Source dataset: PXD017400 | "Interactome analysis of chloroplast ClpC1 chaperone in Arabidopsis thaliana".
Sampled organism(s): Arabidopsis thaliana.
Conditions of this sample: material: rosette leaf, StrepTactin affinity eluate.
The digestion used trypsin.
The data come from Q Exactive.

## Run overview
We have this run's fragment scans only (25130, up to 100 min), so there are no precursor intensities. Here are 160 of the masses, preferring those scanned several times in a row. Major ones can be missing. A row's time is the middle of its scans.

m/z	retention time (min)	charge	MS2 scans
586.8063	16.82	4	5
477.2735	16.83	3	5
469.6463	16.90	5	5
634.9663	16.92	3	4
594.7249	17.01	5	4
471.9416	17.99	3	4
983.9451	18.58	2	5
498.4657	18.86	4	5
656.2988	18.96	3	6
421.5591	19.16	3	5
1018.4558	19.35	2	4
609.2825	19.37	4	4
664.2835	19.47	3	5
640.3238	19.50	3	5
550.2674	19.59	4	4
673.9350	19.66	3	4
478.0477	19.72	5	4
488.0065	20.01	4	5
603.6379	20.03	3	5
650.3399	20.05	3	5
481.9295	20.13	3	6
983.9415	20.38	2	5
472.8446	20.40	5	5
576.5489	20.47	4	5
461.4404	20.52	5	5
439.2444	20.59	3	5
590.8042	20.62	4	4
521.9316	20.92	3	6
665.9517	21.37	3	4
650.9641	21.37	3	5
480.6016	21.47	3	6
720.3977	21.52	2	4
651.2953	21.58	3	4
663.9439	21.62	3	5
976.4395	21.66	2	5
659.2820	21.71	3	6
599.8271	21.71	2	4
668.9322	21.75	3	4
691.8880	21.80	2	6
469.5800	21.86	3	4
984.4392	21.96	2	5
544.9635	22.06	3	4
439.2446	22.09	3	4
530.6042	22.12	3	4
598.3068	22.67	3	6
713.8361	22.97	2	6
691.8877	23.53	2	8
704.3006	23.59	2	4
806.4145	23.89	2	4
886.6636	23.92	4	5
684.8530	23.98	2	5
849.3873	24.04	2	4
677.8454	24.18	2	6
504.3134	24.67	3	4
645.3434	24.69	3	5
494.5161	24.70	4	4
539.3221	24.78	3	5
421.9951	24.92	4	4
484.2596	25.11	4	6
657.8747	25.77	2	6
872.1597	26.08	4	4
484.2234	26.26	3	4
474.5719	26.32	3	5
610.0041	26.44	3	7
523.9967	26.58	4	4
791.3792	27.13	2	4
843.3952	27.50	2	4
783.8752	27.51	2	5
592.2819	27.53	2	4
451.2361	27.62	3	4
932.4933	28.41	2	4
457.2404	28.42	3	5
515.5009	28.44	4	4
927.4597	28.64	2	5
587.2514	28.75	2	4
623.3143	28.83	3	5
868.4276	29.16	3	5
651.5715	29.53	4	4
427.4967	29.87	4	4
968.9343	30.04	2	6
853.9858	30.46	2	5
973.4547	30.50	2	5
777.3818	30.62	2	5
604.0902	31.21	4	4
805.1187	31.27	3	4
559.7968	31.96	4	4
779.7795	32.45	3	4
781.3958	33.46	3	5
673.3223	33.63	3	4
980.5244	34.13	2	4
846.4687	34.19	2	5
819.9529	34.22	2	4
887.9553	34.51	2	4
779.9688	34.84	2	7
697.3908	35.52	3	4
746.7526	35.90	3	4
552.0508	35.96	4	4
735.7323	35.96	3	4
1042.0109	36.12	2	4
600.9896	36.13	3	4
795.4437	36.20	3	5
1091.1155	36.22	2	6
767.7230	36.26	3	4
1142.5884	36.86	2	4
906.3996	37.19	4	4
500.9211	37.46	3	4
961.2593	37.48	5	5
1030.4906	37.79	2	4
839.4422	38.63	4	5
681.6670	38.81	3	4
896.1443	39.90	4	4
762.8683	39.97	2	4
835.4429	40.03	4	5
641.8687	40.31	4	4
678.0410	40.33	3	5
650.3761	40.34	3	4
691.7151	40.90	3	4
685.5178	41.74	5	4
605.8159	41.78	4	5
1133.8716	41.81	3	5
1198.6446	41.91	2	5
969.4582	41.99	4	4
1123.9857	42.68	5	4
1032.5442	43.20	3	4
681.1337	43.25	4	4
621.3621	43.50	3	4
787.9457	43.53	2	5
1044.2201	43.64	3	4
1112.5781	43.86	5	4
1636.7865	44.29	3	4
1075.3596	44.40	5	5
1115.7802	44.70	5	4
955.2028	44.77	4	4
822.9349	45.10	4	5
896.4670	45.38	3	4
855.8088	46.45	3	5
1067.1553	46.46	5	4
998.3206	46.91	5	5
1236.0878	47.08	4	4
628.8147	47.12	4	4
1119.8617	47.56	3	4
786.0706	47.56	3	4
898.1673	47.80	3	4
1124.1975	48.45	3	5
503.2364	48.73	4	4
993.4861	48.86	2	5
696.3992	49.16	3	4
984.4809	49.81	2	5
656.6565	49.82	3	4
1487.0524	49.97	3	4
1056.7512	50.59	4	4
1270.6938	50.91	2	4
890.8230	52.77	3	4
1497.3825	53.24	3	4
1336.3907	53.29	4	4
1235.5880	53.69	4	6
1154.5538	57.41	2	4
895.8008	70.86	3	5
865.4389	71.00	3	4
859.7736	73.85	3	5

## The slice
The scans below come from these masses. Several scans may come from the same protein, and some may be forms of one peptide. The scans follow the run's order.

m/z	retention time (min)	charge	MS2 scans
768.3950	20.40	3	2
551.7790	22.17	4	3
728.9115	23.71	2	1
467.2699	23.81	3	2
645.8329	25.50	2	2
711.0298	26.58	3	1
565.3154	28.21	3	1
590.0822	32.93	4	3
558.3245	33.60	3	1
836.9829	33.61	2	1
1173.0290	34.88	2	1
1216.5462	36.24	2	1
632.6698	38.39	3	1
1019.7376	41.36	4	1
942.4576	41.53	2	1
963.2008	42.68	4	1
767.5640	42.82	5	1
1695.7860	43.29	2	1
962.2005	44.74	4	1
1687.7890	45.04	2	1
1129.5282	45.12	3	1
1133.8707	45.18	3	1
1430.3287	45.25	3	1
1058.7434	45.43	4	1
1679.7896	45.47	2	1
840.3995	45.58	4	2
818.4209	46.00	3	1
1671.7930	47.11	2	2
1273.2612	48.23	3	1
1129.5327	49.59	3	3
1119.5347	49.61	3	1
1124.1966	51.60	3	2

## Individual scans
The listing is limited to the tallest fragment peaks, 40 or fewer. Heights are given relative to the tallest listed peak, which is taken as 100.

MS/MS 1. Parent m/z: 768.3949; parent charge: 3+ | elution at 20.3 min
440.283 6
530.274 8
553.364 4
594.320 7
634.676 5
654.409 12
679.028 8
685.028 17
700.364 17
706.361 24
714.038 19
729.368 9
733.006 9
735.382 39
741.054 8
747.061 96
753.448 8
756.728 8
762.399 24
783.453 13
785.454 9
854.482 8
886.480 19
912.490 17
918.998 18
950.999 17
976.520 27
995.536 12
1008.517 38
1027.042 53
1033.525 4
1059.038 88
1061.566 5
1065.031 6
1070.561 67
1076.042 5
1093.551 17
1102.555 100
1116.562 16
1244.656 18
Match: VSTDESDRLLKM[Oxidation]EETLHKR (secure)
From: Chaperone protein ClpC1, chloroplastic (CLPC1, Q9FI56)
Identified fragments:
440.283,y3
530.274,y8^2+
553.364,y4
594.320,y9^2+
654.409,y5
706.361,y17^3+
747.061,precursor-64^3+
762.399,precursor-18^3+
783.453,y6
785.454,y12^2+
854.482,y14-64^2+
886.480,y14^2+
912.490,y7
950.999,y15^2+
976.520,y16-64^2+
995.536,y8-64
1008.517,y16^2+
1027.042,y17-64^2+
1059.038,y17^2+
1065.031,b18^2+
1070.561,y18-64^2+
1093.551,y18-18^2+
1102.555,y18^2+
1116.562,b10
1244.656,b11

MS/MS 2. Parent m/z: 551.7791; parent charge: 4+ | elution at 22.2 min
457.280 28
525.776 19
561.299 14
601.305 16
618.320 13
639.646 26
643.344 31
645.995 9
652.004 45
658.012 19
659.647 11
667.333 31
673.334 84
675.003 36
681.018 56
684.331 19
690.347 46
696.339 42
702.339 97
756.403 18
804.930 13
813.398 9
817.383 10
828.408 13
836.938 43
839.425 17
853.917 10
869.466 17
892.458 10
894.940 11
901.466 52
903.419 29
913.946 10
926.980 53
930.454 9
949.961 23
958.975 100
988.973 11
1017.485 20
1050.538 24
Match: unknown

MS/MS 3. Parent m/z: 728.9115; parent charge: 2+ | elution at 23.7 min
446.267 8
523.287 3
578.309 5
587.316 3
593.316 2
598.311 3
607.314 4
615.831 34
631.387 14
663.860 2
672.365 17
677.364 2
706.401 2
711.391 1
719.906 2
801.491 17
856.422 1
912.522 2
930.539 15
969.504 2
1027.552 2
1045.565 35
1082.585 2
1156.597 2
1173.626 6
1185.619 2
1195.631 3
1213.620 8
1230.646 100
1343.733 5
Match: IIGQDEAVK[Carbamidomethyl]AISR (probable)
From: Chaperone protein ClpC1, chloroplastic (CLPC1, Q9FI56)
Identified fragments:
446.267,y4
523.287,y9^2+
578.309,y10-18^2+
587.316,y10^2+
607.314,y11-17^2+
615.831,y11^2+
631.387,y5
663.860,y12-17^2+
672.365,y12^2+
719.906,precursor-18^2+
801.491,y7
912.522,y8-18
930.539,y8
1027.552,y9-18
1045.565,y9
1082.585,b10
1156.597,y10-17
1173.626,y10
1213.620,y11-17
1230.646,y11
1343.733,y12

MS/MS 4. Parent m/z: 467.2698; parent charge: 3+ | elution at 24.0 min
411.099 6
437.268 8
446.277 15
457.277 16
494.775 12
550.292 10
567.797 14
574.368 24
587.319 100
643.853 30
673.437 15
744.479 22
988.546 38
Relative to scan 3, this peptide measures about 57.02 Da lighter. Recurring here: scan 3's y4. Moved by the same mass, divided by the ion's charge: scan 3's y5 to 574.368, y7 to 744.479, y9 to 988.546, y9^2+ to 494.775, y11^2+ to 587.319.
Match: IIGQDEAVKAISR (secure)
From: Chaperone protein ClpC1, chloroplastic (CLPC1, Q9FI56)
Identified fragments:
437.268,y8^2+
446.277,y4
494.775,y9^2+
550.292,y10-17^2+
574.368,y5
587.319,y11^2+
643.853,y12^2+
673.437,y6
744.479,y7
988.546,y9

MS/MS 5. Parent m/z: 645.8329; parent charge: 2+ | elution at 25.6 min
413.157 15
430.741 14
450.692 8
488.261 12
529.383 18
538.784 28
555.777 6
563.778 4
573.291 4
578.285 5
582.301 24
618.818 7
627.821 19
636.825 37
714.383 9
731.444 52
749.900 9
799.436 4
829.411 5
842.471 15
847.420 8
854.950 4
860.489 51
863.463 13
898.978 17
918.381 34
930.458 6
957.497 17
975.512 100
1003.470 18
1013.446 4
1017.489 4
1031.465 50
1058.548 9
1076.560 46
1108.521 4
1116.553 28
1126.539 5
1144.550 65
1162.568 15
Match: [Formyl]-VSTDESDRLLK (probable)
From: Chaperone protein ClpC1, chloroplastic (CLPC1, Q9FI56)
Identified fragments:
450.692,b8-18^2+
488.261,y8^2+
529.383,y4
538.784,y9^2+
563.778,b10-18^2+
573.291,y10-18^2+
582.301,y10^2+
636.825,precursor-18^2+
731.444,y6
842.471,y7-18
860.489,y7
918.381,b8
957.497,y8-18
975.512,y8
1003.470,a9
1013.446,b9-18
1031.465,b9
1058.548,y9-18
1076.560,y9
1116.553,a10
1126.539,b10-18
1144.550,b10

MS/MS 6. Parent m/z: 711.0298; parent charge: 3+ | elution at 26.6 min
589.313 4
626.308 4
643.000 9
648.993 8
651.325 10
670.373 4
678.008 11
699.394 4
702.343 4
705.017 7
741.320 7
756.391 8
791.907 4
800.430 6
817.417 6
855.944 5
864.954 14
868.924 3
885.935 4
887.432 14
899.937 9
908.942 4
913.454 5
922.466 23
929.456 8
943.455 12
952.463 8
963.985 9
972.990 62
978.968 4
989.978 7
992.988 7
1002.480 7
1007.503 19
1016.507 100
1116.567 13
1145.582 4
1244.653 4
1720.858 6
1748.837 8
Compared with scan 1, this peptide measures about 172.10 Da lighter. Shared peaks include scan 1's b11. Moved by the same mass, divided by the ion's charge: scan 1's y14^2+ to 800.430 (y13^2+ here), y15^2+ to 864.954 (y14^2+ here), y16^2+ to 922.466 (y15^2+ here), y17^2+ to 972.990 (y16^2+ here), y17^3+ to 648.993 (y16^3+ here).
Match: VSTDESDRLLKMEETLHK (secure)
From: Chaperone protein ClpC1, chloroplastic (CLPC1, Q9FI56)
Identified fragments:
648.993,y16^3+
678.008,y17^3+
756.391,y6
800.430,y13^2+
855.944,y14-18^2+
864.954,y14^2+
887.432,y7
913.454,y15-18^2+
922.466,y15^2+
963.985,y16-18^2+
972.990,y16^2+
992.988,b17^2+
1007.503,y17-18^2+
1016.507,y17^2+
1244.653,b11

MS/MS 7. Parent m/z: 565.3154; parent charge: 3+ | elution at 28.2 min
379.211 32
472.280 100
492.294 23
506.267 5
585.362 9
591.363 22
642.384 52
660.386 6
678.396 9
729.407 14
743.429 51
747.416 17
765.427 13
Match: IQHIVSSWTGIPVEK (secure)
From: Chaperone protein ClpC1, chloroplastic (CLPC1, Q9FI56)
Identified fragments:
379.211,b3
472.280,y4
492.294,b4
585.362,y5
591.363,b5
642.384,y6
660.386,b6-18
678.396,b6
743.429,y7
747.416,b7-18
765.427,b7

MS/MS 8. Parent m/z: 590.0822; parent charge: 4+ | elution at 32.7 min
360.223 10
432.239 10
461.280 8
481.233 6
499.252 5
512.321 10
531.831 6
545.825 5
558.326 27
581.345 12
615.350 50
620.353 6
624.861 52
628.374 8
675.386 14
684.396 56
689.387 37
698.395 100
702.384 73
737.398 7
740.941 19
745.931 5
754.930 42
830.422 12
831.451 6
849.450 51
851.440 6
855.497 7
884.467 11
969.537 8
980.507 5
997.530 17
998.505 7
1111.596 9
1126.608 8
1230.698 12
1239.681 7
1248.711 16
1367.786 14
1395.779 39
Match: VGLKNPN[Deamidated]RPIASFIFSGPTGVGK (favoured); alternatively VGLKN[Deamidated]PNRPIASFIFSGPTGVGK (outside chance)
From: Chaperone protein ClpC1, chloroplastic (CLPC1, Q9FI56) (or a close relative)
Identified fragments (best match):
360.223,y4
432.239,b8-17^2+
461.280,y5
512.321,b5
545.825,b10^2+
558.326,y6
581.345,b11^2+
615.350,y7
624.861,b12^2+
689.387,b13-18^2+
698.395,b13^2+
702.384,y8
745.931,b14-18^2+
754.930,b14^2+
831.451,y9-18
849.450,y9
980.507,y19^2+
1230.698,b12-18
1248.711,b12
1367.786,a13
1395.779,b13

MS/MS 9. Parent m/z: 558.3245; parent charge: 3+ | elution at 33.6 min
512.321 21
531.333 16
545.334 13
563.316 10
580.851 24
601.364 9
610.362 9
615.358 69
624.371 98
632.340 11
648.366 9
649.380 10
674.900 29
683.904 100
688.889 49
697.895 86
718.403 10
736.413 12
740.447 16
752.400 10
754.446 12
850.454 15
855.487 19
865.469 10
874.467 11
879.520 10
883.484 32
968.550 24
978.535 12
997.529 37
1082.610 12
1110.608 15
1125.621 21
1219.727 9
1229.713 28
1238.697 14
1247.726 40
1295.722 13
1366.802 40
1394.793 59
Match: VGLKNPNRPIASFIF (secure)
From: Chaperone protein ClpC1, chloroplastic (CLPC1, Q9FI56) (or a close relative)
Identified fragments:
512.321,b5
545.334,b10^2+
580.851,b11^2+
615.358,b12-18^2+
624.371,b12^2+
649.380,internal PNRPIA
688.889,b13-18^2+
697.895,b13^2+
754.446,b14^2+
879.520,b8
1219.727,a12
1229.713,b12-18
1247.726,b12
1366.802,a13
1394.793,b13

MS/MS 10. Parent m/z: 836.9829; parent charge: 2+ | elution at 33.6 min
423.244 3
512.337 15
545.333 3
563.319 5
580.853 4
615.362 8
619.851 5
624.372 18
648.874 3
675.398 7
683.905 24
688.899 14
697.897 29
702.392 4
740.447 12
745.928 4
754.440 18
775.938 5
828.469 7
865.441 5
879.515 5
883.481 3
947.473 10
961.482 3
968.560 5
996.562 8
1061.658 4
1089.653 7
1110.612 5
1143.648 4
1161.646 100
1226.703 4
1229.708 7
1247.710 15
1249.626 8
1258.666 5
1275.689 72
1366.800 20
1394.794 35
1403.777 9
Same neutral mass as scan 9, in a different charge state and at about the same time. Shared peaks include that scan's b8, b10^2+, b11^2+, b12, b12^2+, b13, b13^2+ and b14^2+.
Match: VGLKNPNRPIASFIF (secure)
From: Chaperone protein ClpC1, chloroplastic (CLPC1, Q9FI56) (or a close relative)
Identified fragments:
545.333,b10^2+
580.853,b11^2+
615.362,b12-18^2+
624.372,b12^2+
688.899,b13-18^2+
697.897,b13^2+
702.392,y12^2+
745.928,b14-17^2+
754.440,b14^2+
828.469,precursor-17^2+
879.515,b8
1061.658,a10
1089.653,b10
1143.648,b11-17
1161.646,y10
1229.708,b12-18
1247.710,b12
1258.666,y11-17
1275.689,y11
1366.800,a13
1394.794,b13
1403.777,y12

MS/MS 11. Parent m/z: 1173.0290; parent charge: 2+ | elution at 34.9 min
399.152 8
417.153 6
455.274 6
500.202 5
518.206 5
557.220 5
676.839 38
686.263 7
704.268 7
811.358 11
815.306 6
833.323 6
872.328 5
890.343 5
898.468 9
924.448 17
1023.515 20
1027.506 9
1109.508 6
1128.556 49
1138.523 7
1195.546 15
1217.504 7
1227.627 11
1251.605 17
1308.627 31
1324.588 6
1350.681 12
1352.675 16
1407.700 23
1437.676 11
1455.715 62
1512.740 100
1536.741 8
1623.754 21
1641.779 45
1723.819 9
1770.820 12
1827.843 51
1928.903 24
Match: AESETGEEGPMVTESDIQHIVS (probable)
From: Chaperone protein ClpC1, chloroplastic (CLPC1, Q9FI56)
Identified fragments:
399.152,b4-18
417.153,b4
500.202,b5-18
518.206,b5
557.220,b6-18
686.263,b7-18
704.268,b7
815.306,b8-18
833.323,b8
872.328,b9-18
890.343,b9
898.468,y8
1027.506,y9
1128.556,y10
1217.504,b12
1227.627,y11
1455.715,y13
1512.740,y14
1623.754,y15-18
1641.779,y15
1770.820,y16
1827.843,y17
1928.903,y18

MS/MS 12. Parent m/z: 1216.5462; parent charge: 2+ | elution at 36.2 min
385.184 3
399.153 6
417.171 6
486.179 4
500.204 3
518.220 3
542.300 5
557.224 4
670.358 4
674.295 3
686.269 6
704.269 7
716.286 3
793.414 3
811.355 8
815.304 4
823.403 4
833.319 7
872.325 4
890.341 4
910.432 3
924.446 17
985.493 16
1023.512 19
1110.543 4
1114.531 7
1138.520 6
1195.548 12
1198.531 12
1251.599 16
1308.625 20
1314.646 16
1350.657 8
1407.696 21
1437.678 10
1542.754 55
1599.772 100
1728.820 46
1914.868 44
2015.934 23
Compared with scan 11, this peptide measures about 87.03 Da heavier. Recurring here: scan 11's b7, b8 and b9. Shifted by that mass: scan 11's y8 to 985.493 (y9 here), y9 to 1114.531 (y10 here), y11 to 1314.646 (y12 here), y13 to 1542.754 (y14 here), y14 to 1599.772 (y15 here).
Match: AESETGEEGPMVTESDIQHIVSS (probable)
From: Chaperone protein ClpC1, chloroplastic (CLPC1, Q9FI56)
Identified fragments:
399.153,b4-18
500.204,b5-18
542.300,y5
557.224,b6-18
670.358,y6
686.269,b7-18
704.269,b7
815.304,b8-18
833.319,b8
872.325,b9-18
890.341,b9
985.493,y9
1114.531,y10
1314.646,y12
1542.754,y14
1599.772,y15
1728.820,y16
1914.868,y18
2015.934,y19

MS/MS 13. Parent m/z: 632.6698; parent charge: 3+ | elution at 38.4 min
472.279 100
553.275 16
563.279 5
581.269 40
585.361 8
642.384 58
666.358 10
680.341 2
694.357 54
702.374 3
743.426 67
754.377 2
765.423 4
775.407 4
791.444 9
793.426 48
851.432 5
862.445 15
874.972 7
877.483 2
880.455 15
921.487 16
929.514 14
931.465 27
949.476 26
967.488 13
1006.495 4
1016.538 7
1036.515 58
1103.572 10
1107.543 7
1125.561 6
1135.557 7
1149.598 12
Compared with scan 7, this peptide measures about 202.06 Da heavier. The peaks in common include scan 7's y4, y5, y6 and y7. Moved by the same mass: that scan's b3 to 581.269 (b5 here), b4 to 694.357 (b6 here), b5 to 793.426 (b7 here), b6 to 880.455 (b8 here), b7 to 967.488 (b9 here).
Match: SDIQHIVSSWTGIPVEK (secure)
From: Chaperone protein ClpC1, chloroplastic (CLPC1, Q9FI56)
Identified fragments:
472.279,y4
553.275,a5
581.269,b5
585.361,y5
642.384,y6
666.358,a6
694.357,b6
743.426,y7
765.423,a7
775.407,b7-18
793.426,b7
862.445,b8-18
880.455,b8
929.514,y8
949.476,b9-18
967.488,b9
1016.538,y9
1103.572,y10
1135.557,b10-18

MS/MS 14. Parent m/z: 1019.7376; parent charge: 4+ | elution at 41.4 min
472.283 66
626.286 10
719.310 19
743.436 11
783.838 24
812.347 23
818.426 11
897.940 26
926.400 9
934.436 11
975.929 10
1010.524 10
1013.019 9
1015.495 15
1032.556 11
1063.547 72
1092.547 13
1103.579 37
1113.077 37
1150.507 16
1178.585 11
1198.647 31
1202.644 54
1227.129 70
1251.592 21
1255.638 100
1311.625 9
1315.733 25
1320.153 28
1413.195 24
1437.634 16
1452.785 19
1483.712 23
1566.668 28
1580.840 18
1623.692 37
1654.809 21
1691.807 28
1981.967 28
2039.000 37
Match: GK[Carbamidomethyl]EM[Oxidation]SKAESETGEEGPMVTESDIQHIVSSWTGIPVEK (outside chance); alternatively GKEM[Oxidation]SK[Carbamidomethyl]AESETGEEGPMVTESDIQHIVSSWTGIPVEK (outside chance); alternatively GKE[Carbamidomethyl]M[Oxidation]SKAESETGEEGPMVTESDIQHIVSSWTGIPVEK (outside chance); alternatively GKEM[Oxidation]SKAE[Carbamidomethyl]SETGEEGPMVTESDIQHIVSSWTGIPVEK (outside chance)
From: Chaperone protein ClpC1, chloroplastic (CLPC1, Q9FI56), if the peptide is right
Identified fragments (best match):
472.283,y4
626.286,b11^2+
719.310,b13^2+
743.436,y7
783.838,b14^2+
812.347,b15^2+
818.426,y22^3+
926.400,b17^2+
934.436,b8
975.929,b18^2+
1013.019,y18^2+
1015.495,precursor-17^4+
1063.547,y19^2+
1103.579,y10
1113.077,y20^2+
1150.507,b10
1178.585,y21^2+
1202.644,y11
1227.129,y22^2+
1255.638,y23^2+
1311.625,y24-17^2+
1315.733,y12
1320.153,y24^2+
1413.195,y26^2+
1437.634,b13
1452.785,y13
1566.668,b14
1580.840,y14
1623.692,b15

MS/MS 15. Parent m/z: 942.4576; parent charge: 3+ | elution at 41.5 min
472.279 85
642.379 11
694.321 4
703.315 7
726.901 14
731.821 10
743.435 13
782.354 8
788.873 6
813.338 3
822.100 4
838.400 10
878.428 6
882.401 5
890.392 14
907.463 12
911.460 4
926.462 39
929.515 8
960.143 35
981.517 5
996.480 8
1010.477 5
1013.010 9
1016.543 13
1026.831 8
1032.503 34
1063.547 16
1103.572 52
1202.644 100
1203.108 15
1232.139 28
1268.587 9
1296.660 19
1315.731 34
Compared with scan 13, the neutral mass is about 929.36 Da heavier. Recurring here: that scan's y4, y6, y7, y8, y9 and y10.
Match: GEEGPMVTESDIQHIVSSWTGIPVEK (probable)
From: Chaperone protein ClpC1, chloroplastic (CLPC1, Q9FI56)
Identified fragments:
472.279,y4
642.379,y6
726.901,y13^2+
743.435,y7
929.515,y8
1013.010,y18^2+
1016.543,y9
1063.547,y19^2+
1103.572,y10
1202.644,y11
1315.731,y12

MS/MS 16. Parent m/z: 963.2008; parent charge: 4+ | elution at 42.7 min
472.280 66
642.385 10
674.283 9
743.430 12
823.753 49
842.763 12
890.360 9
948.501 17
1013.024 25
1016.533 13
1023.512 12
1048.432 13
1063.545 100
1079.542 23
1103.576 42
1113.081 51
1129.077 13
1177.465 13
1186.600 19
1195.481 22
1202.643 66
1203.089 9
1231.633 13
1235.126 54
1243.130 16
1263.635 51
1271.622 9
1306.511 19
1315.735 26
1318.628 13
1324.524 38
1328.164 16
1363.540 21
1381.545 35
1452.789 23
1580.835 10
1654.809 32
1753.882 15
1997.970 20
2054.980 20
Relative to scan 15, this peptide measures about 1024.42 Da heavier. The peaks in common include that scan's y4, y6, y7, y10, y11, y12, y18^2+ and y19^2+.
Match: EM[Oxidation]SKAESETGEEGPM[Oxidation]VTESDIQHIVSSWTGIPVEK (secure)
From: Chaperone protein ClpC1, chloroplastic (CLPC1, Q9FI56)
Identified fragments:
472.280,y4
642.385,y6
674.283,b6-18
743.430,y7
823.753,y22^3+
842.763,y23^3+
890.360,b8-18
948.501,y17^2+
1013.024,y18^2+
1048.432,b10-18
1063.545,y19^2+
1103.576,y10
1113.081,y20^2+
1177.465,b11-18
1186.600,y21^2+
1195.481,b11
1202.643,y11
1231.633,y23-64^2+
1235.126,y22^2+
1263.635,y23^2+
1306.511,b12-18
1315.735,y12
1324.524,b12
1328.164,y24^2+
1363.540,b13-18
1381.545,b13
1452.789,y13
1580.835,y14

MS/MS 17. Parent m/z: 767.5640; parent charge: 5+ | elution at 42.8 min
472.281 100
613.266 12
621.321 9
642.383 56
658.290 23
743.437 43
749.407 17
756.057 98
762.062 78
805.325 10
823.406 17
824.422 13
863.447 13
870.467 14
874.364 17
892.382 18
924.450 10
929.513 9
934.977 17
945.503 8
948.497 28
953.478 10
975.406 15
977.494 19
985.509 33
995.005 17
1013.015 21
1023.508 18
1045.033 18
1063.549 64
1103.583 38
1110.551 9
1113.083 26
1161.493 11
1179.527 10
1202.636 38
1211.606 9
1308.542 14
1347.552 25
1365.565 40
Relative to scan 16, this peptide measures about 15.99 Da lighter. Shared peaks include that scan's y6, y7, y10, y11, y17^2+, y18^2+, y19^2+ and y20^2+. Moved by the same mass: that scan's b12 to 1308.542, b13 to 1365.565.
Match: EMSKAESETGEEGPM[Oxidation]VTESDIQHIVSSWTGIPVEK (probable)
From: Chaperone protein ClpC1, chloroplastic (CLPC1, Q9FI56)
Identified fragments:
472.281,y4
642.383,y6
658.290,b6-18
743.437,y7
805.325,b15^2+
874.364,b8-18
892.382,b8
929.513,y8
948.497,y17^2+
975.406,b9-18
1013.015,y18^2+
1063.549,y19^2+
1103.583,y10
1113.083,y20^2+
1161.493,b11-18
1202.636,y11
1308.542,b12
1347.552,b13-18
1365.565,b13

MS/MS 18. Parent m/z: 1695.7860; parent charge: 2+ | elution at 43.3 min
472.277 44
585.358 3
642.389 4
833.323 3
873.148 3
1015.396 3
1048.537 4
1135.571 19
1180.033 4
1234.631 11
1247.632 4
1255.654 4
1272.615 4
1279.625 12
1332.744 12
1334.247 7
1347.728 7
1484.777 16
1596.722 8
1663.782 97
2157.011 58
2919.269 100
Match: AESETGEEGPM[Oxidation]VTESDIQHIVSSW[Dioxidation]TGIPVEK (outside chance)
From: Chaperone protein ClpC1, chloroplastic (CLPC1, Q9FI56), if the peptide is right
Identified fragments:
472.277,y4
585.358,y5
642.389,y6
833.323,b8
1048.537,y9
1135.571,y10
1234.631,y11
1247.632,y23-64^2+
1279.625,y23^2+
1347.728,y12
1484.777,y13
1663.782,precursor-64^2+
2919.269,b27

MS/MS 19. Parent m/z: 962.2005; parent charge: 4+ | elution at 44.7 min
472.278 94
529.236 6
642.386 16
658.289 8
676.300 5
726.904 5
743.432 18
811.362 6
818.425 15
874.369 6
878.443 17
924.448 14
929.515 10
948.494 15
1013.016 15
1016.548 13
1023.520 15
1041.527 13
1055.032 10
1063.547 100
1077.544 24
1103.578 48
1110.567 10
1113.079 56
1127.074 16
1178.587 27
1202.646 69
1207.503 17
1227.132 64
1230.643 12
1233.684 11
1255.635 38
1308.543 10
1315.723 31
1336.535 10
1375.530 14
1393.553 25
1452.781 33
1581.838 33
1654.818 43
Compared with scan 16, the neutral mass is about 4.00 Da lighter. The peaks in common include scan 16's y10, y11, y12, y13, y17^2+, y18^2+, y19^2+ and y20^2+.
Match: EMSKAESET[Formyl]GEEGPMVTESDIQHIVSSWTGIPVEK (uncertain); alternatively EMSKAES[Formyl]ETGEEGPMVTESDIQHIVSSWTGIPVEK (outside chance)
From: Chaperone protein ClpC1, chloroplastic (CLPC1, Q9FI56)
Identified fragments (best match):
472.278,y4
642.386,y6
658.289,b6-18
676.300,b6
726.904,y13^2+
743.432,y7
818.425,y22^3+
874.369,b8-18
929.515,y8
948.494,y17^2+
1013.016,y18^2+
1016.548,y9
1055.032,y19-17^2+
1063.547,y19^2+
1103.578,y10
1113.079,y20^2+
1178.587,y21^2+
1202.646,y11
1227.132,y22^2+
1255.635,y23^2+
1315.723,y12
1336.535,b12
1375.530,b13-18
1393.553,b13
1452.781,y13

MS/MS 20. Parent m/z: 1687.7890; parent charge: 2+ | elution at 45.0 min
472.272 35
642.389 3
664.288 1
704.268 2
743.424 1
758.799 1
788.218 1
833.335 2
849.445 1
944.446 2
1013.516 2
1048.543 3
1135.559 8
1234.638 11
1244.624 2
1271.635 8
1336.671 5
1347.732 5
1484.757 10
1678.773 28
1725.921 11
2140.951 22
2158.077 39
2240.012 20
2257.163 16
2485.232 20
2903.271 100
Match: AESETGEEGPMVTESDIQHIVSSW[Dioxidation]TGIPVEK (uncertain)
From: Chaperone protein ClpC1, chloroplastic (CLPC1, Q9FI56), if the peptide is right
Identified fragments:
472.272,y4
642.389,y6
704.268,b7
743.424,y7
1048.543,y9
1135.559,y10
1234.638,y11
1271.635,y23^2+
1347.732,y12
1484.757,y13
1678.773,precursor-18^2+
1725.921,y15
2140.951,b20
2158.077,y19
2240.012,b21
2257.163,y20
2485.232,y22
2903.271,b27

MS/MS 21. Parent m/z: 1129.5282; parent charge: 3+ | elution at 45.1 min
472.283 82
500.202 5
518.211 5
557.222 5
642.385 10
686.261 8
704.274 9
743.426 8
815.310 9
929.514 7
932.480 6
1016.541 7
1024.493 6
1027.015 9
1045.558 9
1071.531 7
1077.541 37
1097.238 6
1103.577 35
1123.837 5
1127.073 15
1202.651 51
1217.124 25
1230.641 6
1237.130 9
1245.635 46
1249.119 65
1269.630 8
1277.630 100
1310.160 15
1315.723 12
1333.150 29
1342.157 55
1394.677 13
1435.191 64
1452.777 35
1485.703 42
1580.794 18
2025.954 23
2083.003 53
Against scan 17, the neutral mass is about 447.22 Da lighter. Recurring here: scan 17's y4, y6, y7, y8, y10 and y11.
Match: AESETGEEGPM[Oxidation]VTES[Formyl]DIQHIVSSWTGIPVEK (favoured); alternatively AESETGEEGPM[Oxidation]VT[Formyl]ESDIQHIVSSWTGIPVEK (outside chance)
From: Chaperone protein ClpC1, chloroplastic (CLPC1, Q9FI56)
Identified fragments (best match):
472.283,y4
500.202,b5-18
518.211,b5
557.222,b6-18
642.385,y6
686.261,b7-18
704.274,b7
743.426,y7
815.310,b8-18
929.514,y8
1016.541,y9
1027.015,y18^2+
1077.541,y19^2+
1103.577,y10
1123.837,precursor-17^3+
1127.073,y20^2+
1202.651,y11
1217.124,y22-64^2+
1245.635,y23-64^2+
1249.119,y22^2+
1277.630,y23^2+
1310.160,y24-64^2+
1315.723,y12
1333.150,y24-18^2+
1342.157,y24^2+
1435.191,y26^2+
1452.777,y13
1485.703,y27^2+

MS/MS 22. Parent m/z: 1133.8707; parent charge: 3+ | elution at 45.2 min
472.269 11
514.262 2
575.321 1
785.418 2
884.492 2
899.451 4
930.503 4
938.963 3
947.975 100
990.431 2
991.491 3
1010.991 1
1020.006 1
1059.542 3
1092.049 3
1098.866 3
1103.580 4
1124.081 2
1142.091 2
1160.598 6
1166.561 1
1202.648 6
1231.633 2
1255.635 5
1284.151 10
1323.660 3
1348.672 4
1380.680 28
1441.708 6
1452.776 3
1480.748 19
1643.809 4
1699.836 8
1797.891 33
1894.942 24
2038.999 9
Match: AESETGEEGPMVTE[Carbamidomethyl]SDIQHIVSSWTGIPVEK (outside chance); alternatively AESETGEEGPMVTESD[Carbamidomethyl]IQHIVSSWTGIPVEK (outside chance)
From: Chaperone protein ClpC1, chloroplastic (CLPC1, Q9FI56), if the peptide is right
Identified fragments (best match):
1092.049,y19^2+
1103.580,y10
1202.648,y11
1255.635,y22^2+
1284.151,y23^2+
1348.672,y24^2+
1441.708,y26^2+
1452.776,y13

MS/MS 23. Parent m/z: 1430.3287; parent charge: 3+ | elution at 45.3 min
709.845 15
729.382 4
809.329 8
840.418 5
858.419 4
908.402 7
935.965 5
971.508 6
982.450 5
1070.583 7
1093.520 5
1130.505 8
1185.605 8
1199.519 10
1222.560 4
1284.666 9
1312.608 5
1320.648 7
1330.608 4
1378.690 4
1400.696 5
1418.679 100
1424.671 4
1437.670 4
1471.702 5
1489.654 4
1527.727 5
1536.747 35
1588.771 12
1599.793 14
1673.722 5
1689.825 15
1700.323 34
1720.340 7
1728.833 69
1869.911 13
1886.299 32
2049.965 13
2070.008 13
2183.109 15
Match: AESETGEEGPMVTESDIQHIVSSWTGIPVEK[Carbamidomethyl]VSTDESDR (uncertain)
From: Chaperone protein ClpC1, chloroplastic (CLPC1, Q9FI56), if the peptide is right
Identified fragments:
709.845,y12^2+
809.329,y7
908.402,y8
1093.520,y9
1222.560,y10
1418.679,y12
1424.671,precursor-17^3+
1527.727,y27-18^2+
1536.747,y27^2+
1588.771,y14
1689.825,y15
1700.323,y30^2+
1720.340,y31-17^2+
1728.833,y31^2+
2049.965,y18

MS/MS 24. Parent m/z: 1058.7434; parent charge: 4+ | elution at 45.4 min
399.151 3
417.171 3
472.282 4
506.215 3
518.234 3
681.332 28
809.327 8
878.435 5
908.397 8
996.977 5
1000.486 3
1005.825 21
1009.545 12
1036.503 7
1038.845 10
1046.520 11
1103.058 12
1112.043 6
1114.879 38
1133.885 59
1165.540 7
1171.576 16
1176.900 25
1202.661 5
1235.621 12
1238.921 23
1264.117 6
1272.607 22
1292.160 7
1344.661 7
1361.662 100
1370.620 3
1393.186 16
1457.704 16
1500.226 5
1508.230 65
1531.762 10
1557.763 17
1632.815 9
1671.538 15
Match: AESETGEEGPMVTESDIQHIVSSWTGIPVEKVSTDESDR (secure)
From: Chaperone protein ClpC1, chloroplastic (CLPC1, Q9FI56)
Identified fragments:
399.151,b4-18
506.215,y4
681.332,y12^2+
809.327,y7
908.397,y8
996.977,y18^2+
1005.825,y27^3+
1036.503,y9
1038.845,y28^3+
1046.520,y19^2+
1103.058,y20^2+
1114.879,y30^3+
1133.885,y31^3+
1165.540,y10
1171.576,y21^2+
1176.900,y32^3+
1235.621,y22^2+
1238.921,y34^3+
1272.607,y35^3+
1292.160,y23^2+
1361.662,y12
1370.620,b26-18^2+
1393.186,y25^2+
1457.704,y26^2+
1508.230,y27^2+
1531.762,y14
1557.763,y28^2+
1632.815,y15

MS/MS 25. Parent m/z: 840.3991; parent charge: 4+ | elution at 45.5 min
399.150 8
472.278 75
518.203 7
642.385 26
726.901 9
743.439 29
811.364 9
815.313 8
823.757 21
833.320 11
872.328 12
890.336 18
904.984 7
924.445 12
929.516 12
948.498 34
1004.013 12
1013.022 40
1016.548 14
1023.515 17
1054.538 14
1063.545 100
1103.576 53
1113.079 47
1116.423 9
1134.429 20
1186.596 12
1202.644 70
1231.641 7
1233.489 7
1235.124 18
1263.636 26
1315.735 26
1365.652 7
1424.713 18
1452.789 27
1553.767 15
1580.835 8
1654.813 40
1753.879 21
Against scan 17, this peptide measures about 475.22 Da lighter. The peaks in common include scan 17's y7, y8, y10, y11, y17^2+, y18^2+, y19^2+ and y20^2+. Shifted by that mass: that scan's b12 to 833.320 (b8 here), b13 to 890.336 (b9 here).
Match: AESETGEEGPM[Oxidation]VTESDIQHIVSSWTGIPVEK (secure)
From: Chaperone protein ClpC1, chloroplastic (CLPC1, Q9FI56)
Identified fragments:
399.150,b4-18
472.278,y4
642.385,y6
726.901,y13^2+
743.439,y7
815.313,b8-18
823.757,y22^3+
833.320,b8
872.328,b9-18
890.336,b9
904.984,y16^2+
929.516,y8
948.498,y17^2+
1004.013,y18-18^2+
1013.022,y18^2+
1016.548,y9
1054.538,y19-18^2+
1063.545,y19^2+
1103.576,y10
1113.079,y20^2+
1116.423,b11-18
1134.429,b11
1186.596,y21^2+
1202.644,y11
1231.641,y23-64^2+
1233.489,b12
1235.124,y22^2+
1263.636,y23^2+
1315.735,y12
1452.789,y13
1580.835,y14

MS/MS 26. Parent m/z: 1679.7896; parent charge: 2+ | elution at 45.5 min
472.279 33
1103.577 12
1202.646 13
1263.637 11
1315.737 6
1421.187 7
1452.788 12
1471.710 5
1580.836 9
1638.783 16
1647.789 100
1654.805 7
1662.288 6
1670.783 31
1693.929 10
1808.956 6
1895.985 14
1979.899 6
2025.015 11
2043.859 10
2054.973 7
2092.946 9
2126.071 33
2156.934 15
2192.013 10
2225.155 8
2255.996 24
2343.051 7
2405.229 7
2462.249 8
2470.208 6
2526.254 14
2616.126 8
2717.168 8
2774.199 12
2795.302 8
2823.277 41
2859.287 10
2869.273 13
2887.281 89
The same neutral mass as scan 25, at another charge and at about the same time. The peaks in common include that scan's y4, y10, y11, y12, y13, y14 and y23^2+.
Match: AESETGEEGPM[Oxidation]VTESDIQHIVSSWTGIPVEK (secure)
From: Chaperone protein ClpC1, chloroplastic (CLPC1, Q9FI56)
Identified fragments:
472.279,y4
1103.577,y10
1202.646,y11
1263.637,y23^2+
1315.737,y12
1421.187,y26^2+
1452.788,y13
1471.710,y27^2+
1580.836,y14
1647.789,precursor-64^2+
1670.783,precursor-18^2+
1693.929,y15
1808.956,y16
1895.985,y17
2025.015,y18
2043.859,b19
2092.946,b20-64
2126.071,y19
2156.934,b20
2192.013,b21-64
2225.155,y20
2255.996,b21
2343.051,b22
2405.229,y22-64
2462.249,y23-64
2526.254,y23
2616.126,b24
2717.168,b25
2774.199,b26
2859.287,a27
2869.273,b27-18
2887.281,b27

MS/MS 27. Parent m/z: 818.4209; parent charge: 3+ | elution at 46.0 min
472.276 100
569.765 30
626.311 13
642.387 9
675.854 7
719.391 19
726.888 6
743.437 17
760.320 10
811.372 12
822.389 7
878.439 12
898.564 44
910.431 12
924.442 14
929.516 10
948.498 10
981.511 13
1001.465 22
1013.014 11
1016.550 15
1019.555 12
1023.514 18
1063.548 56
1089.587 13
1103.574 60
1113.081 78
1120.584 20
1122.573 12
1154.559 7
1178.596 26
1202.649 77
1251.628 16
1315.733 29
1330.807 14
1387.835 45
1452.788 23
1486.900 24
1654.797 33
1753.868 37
Compared with scan 15, this peptide measures about 372.11 Da lighter. Shared peaks include that scan's y8, y9, y10, y11, y12, y13^2+, y18^2+ and y19^2+.
Match: PMVTESDIQHIVSSWTGIPVEK (secure)
From: Chaperone protein ClpC1, chloroplastic (CLPC1, Q9FI56)
Identified fragments:
472.276,y4
569.765,b10^2+
626.311,b11^2+
642.387,y6
726.888,y13^2+
743.437,y7
760.320,b7
929.516,y8
948.498,y17^2+
1001.465,b9
1013.014,y18^2+
1016.550,y9
1063.548,y19^2+
1103.574,y10
1113.081,y20^2+
1178.596,y21^2+
1202.649,y11
1251.628,b11
1315.733,y12
1452.788,y13

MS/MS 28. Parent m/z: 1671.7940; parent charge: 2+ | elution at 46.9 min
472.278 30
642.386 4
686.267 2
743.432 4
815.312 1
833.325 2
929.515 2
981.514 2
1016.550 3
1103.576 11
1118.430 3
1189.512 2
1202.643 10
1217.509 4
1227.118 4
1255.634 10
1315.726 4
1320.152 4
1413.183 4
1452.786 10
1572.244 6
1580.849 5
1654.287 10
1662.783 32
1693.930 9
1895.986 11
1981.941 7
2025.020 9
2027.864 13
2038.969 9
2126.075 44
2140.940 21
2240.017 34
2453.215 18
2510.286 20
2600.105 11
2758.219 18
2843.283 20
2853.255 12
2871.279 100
Against scan 26, the neutral mass is about 15.99 Da lighter. The peaks in common include that scan's y11, y12, y13, y14, y15, y17, y18 and y19. Moved by the same mass: scan 26's b19 to 2027.864, b20 to 2140.940, b21 to 2240.017, b24 to 2600.105, b26 to 2758.219.
Match: AESETGEEGPMVTESDIQHIVSSWTGIPVEK (secure)
From: Chaperone protein ClpC1, chloroplastic (CLPC1, Q9FI56)
Identified fragments:
472.278,y4
642.386,y6
686.267,b7-18
743.432,y7
815.312,b8-18
833.325,b8
929.515,y8
1016.550,y9
1103.576,y10
1118.430,b11
1189.512,a12
1202.643,y11
1217.509,b12
1227.118,y22^2+
1255.634,y23^2+
1315.726,y12
1320.152,y24^2+
1413.183,y26^2+
1452.786,y13
1580.849,y14
1662.783,precursor-18^2+
1693.930,y15
1895.986,y17
2025.020,y18
2027.864,b19
2126.075,y19
2140.940,b20
2240.017,b21
2453.215,y22
2510.286,y23
2600.105,b24
2758.219,b26
2853.255,b27-18
2871.279,b27

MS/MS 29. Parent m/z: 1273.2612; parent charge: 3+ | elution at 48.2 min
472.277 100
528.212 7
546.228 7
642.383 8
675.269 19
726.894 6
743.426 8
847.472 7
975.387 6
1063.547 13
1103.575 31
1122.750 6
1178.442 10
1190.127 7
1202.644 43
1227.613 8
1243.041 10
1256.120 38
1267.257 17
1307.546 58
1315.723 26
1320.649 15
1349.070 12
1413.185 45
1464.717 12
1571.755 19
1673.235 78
Against scan 17, the neutral mass is about 16.02 Da lighter. Recurring here: that scan's y4, y6, y7, y10, y11 and y19^2+.
Match: EMSKAESETGEEGPMVTESDIQHIVSSWTGIPVEK (probable)
From: Chaperone protein ClpC1, chloroplastic (CLPC1, Q9FI56)
Identified fragments:
472.277,y4
642.383,y6
726.894,y13^2+
743.426,y7
847.472,y15^2+
1063.547,y19^2+
1103.575,y10
1202.644,y11
1243.041,b23-18^2+
1267.257,precursor-18^3+
1315.723,y12
1413.185,y26^2+
1571.755,y29^2+

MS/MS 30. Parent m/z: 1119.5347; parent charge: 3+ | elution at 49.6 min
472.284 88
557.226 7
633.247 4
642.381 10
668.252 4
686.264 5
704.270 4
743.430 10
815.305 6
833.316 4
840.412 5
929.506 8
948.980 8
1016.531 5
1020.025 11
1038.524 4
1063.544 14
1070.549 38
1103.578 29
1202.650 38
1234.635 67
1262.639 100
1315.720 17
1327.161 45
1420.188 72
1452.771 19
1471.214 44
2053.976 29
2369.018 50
Match: AESETGEEGPMVTE[Methyl]SDIQHIVSSWTGIPVEK (outside chance); alternatively AESETGEEGPMVTESD[Methyl]IQHIVSSWTGIPVEK (outside chance)
From: Chaperone protein ClpC1, chloroplastic (CLPC1, Q9FI56), if the peptide is right
Identified fragments (best match):
472.284,y4
557.226,b6-18
642.381,y6
686.264,b7-18
704.270,b7
743.430,y7
815.305,b8-18
833.316,b8
929.506,y8
1016.531,y9
1020.025,y18^2+
1070.549,y19^2+
1103.578,y10
1202.650,y11
1262.639,y23^2+
1315.720,y12
1327.161,y24^2+
1420.188,y26^2+
1452.771,y13

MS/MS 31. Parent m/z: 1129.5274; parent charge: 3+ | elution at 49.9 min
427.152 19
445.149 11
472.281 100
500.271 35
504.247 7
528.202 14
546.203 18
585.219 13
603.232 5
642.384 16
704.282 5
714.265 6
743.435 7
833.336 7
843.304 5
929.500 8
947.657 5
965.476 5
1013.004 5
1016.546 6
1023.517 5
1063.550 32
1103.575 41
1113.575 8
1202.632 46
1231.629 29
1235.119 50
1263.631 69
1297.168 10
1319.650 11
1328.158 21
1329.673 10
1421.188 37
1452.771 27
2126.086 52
Against scan 25, the neutral mass is about 27.99 Da heavier. The peaks in common include scan 25's y9, y10, y11, y13, y18^2+, y19^2+, y22^2+ and y23^2+.
Match: [Formyl]-AESETGEEGPM[Oxidation]VTESDIQHIVSSWTGIPVEK (favoured); alternatively AES[Formyl]ETGEEGPM[Oxidation]VTESDIQHIVSSWTGIPVEK (outside chance)
From: Chaperone protein ClpC1, chloroplastic (CLPC1, Q9FI56)
Identified fragments (best match):
427.152,b4-18
445.149,b4
472.281,y4
500.271,y9-17^2+
528.202,b5-18
546.203,b5
585.219,b6-18
603.232,b6
642.384,y6
714.265,b7-18
743.435,y7
843.304,b8-18
929.500,y8
1013.004,y18^2+
1016.546,y9
1063.550,y19^2+
1103.575,y10
1202.632,y11
1231.629,y23-64^2+
1235.119,y22^2+
1263.631,y23^2+
1319.650,y24-17^2+
1328.158,y24^2+
1421.188,y26^2+
1452.771,y13
2126.086,y19

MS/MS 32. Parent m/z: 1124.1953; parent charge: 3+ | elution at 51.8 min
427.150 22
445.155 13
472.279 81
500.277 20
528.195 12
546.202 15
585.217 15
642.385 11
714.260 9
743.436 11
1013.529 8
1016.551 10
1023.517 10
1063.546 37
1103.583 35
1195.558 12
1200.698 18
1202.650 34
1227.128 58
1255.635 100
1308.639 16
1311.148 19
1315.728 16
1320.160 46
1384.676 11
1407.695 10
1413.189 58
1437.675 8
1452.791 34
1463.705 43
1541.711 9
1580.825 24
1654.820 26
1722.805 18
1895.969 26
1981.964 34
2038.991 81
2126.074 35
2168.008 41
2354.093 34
Match: [Formyl]-AESETGEEGPMVTESDIQHIVSSWTGIPVEK (uncertain); alternatively AES[Formyl]ETGEEGPMVTESDIQHIVSSWTGIPVEK (uncertain)
From: Chaperone protein ClpC1, chloroplastic (CLPC1, Q9FI56)
Identified fragments (best match):
427.150,b4-18
445.155,b4
472.279,y4
528.195,b5-18
546.202,b5
585.217,b6-18
642.385,y6
714.260,b7-18
743.436,y7
1016.551,y9
1063.546,y19^2+
1103.583,y10
1202.650,y11
1227.128,y22^2+
1255.635,y23^2+
1311.148,y24-18^2+
1315.728,y12
1320.160,y24^2+
1384.676,y25^2+
1413.189,y26^2+
1452.791,y13
1463.705,y27^2+
1580.825,y14
1895.969,y17
2126.074,y19

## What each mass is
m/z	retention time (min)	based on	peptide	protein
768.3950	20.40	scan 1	VSTDESDRLLKM[Oxidation]EETLHKR	CLPC1
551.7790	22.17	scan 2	unassigned	-
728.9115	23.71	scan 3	IIGQDEAVK[Carbamidomethyl]AISR	CLPC1
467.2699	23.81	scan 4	IIGQDEAVKAISR	CLPC1
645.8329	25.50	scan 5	[Formyl]-VSTDESDRLLK	CLPC1
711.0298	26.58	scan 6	VSTDESDRLLKMEETLHK	CLPC1
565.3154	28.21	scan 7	IQHIVSSWTGIPVEK	CLPC1
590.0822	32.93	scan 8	VGLKNPN[Deamidated]RPIASFIFSGPTGVGK (site uncertain)	CLPC1 (or a close relative)
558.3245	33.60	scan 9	VGLKNPNRPIASFIF	CLPC1 (or a close relative)
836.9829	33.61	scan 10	VGLKNPNRPIASFIF	CLPC1 (or a close relative)
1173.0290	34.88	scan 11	AESETGEEGPMVTESDIQHIVS	CLPC1
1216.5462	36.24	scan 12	AESETGEEGPMVTESDIQHIVSS	CLPC1
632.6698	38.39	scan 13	SDIQHIVSSWTGIPVEK	CLPC1
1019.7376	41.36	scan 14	GK[Carbamidomethyl]EM[Oxidation]SKAESETGEEGPMVTESDIQHIVSSWTGIPVEK (only a guess)	CLPC1, if the peptide is right
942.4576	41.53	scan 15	GEEGPMVTESDIQHIVSSWTGIPVEK	CLPC1
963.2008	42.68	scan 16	EM[Oxidation]SKAESETGEEGPM[Oxidation]VTESDIQHIVSSWTGIPVEK	CLPC1
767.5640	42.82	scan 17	EMSKAESETGEEGPM[Oxidation]VTESDIQHIVSSWTGIPVEK	CLPC1
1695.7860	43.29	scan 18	AESETGEEGPM[Oxidation]VTESDIQHIVSSW[Dioxidation]TGIPVEK (only a guess)	CLPC1, if the peptide is right
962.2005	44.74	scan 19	EMSKAESET[Formyl]GEEGPMVTESDIQHIVSSWTGIPVEK (site uncertain)	CLPC1
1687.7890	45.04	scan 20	AESETGEEGPMVTESDIQHIVSSW[Dioxidation]TGIPVEK (only a guess)	CLPC1, if the peptide is right
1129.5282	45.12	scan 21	AESETGEEGPM[Oxidation]VTES[Formyl]DIQHIVSSWTGIPVEK (site uncertain)	CLPC1
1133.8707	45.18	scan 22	AESETGEEGPMVTE[Carbamidomethyl]SDIQHIVSSWTGIPVEK (only a guess)	CLPC1, if the peptide is right
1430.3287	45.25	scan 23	AESETGEEGPMVTESDIQHIVSSWTGIPVEK[Carbamidomethyl]VSTDESDR (only a guess)	CLPC1, if the peptide is right
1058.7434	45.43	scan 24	AESETGEEGPMVTESDIQHIVSSWTGIPVEKVSTDESDR	CLPC1
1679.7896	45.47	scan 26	AESETGEEGPM[Oxidation]VTESDIQHIVSSWTGIPVEK	CLPC1
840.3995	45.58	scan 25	AESETGEEGPM[Oxidation]VTESDIQHIVSSWTGIPVEK	CLPC1
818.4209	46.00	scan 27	PMVTESDIQHIVSSWTGIPVEK	CLPC1
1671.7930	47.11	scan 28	AESETGEEGPMVTESDIQHIVSSWTGIPVEK	CLPC1
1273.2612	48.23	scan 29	EMSKAESETGEEGPMVTESDIQHIVSSWTGIPVEK	CLPC1
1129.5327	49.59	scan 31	[Formyl]-AESETGEEGPM[Oxidation]VTESDIQHIVSSWTGIPVEK (site uncertain)	CLPC1
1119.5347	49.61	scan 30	AESETGEEGPMVTE[Methyl]SDIQHIVSSWTGIPVEK (only a guess)	CLPC1, if the peptide is right
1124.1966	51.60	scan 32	[Formyl]-AESETGEEGPMVTESDIQHIVSSWTGIPVEK (site uncertain)	CLPC1

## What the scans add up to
- Scans 1, 3, 4, 5, 6, 7, 8, 9, 10, 11, 12, 13, 15, 16, 17, 19, 21, 24, 25, 26, 27, 28, 29, 31 and 32: 15 peptides of Chaperone protein ClpC1, chloroplastic (CLPC1, Q9FI56). These scans cover residues 556-622 and 629-651 of its 929 residues. 2 of the peptides could also come from a close relative. Scans 14, 18, 20, 22, 23 and 30 may belong here too.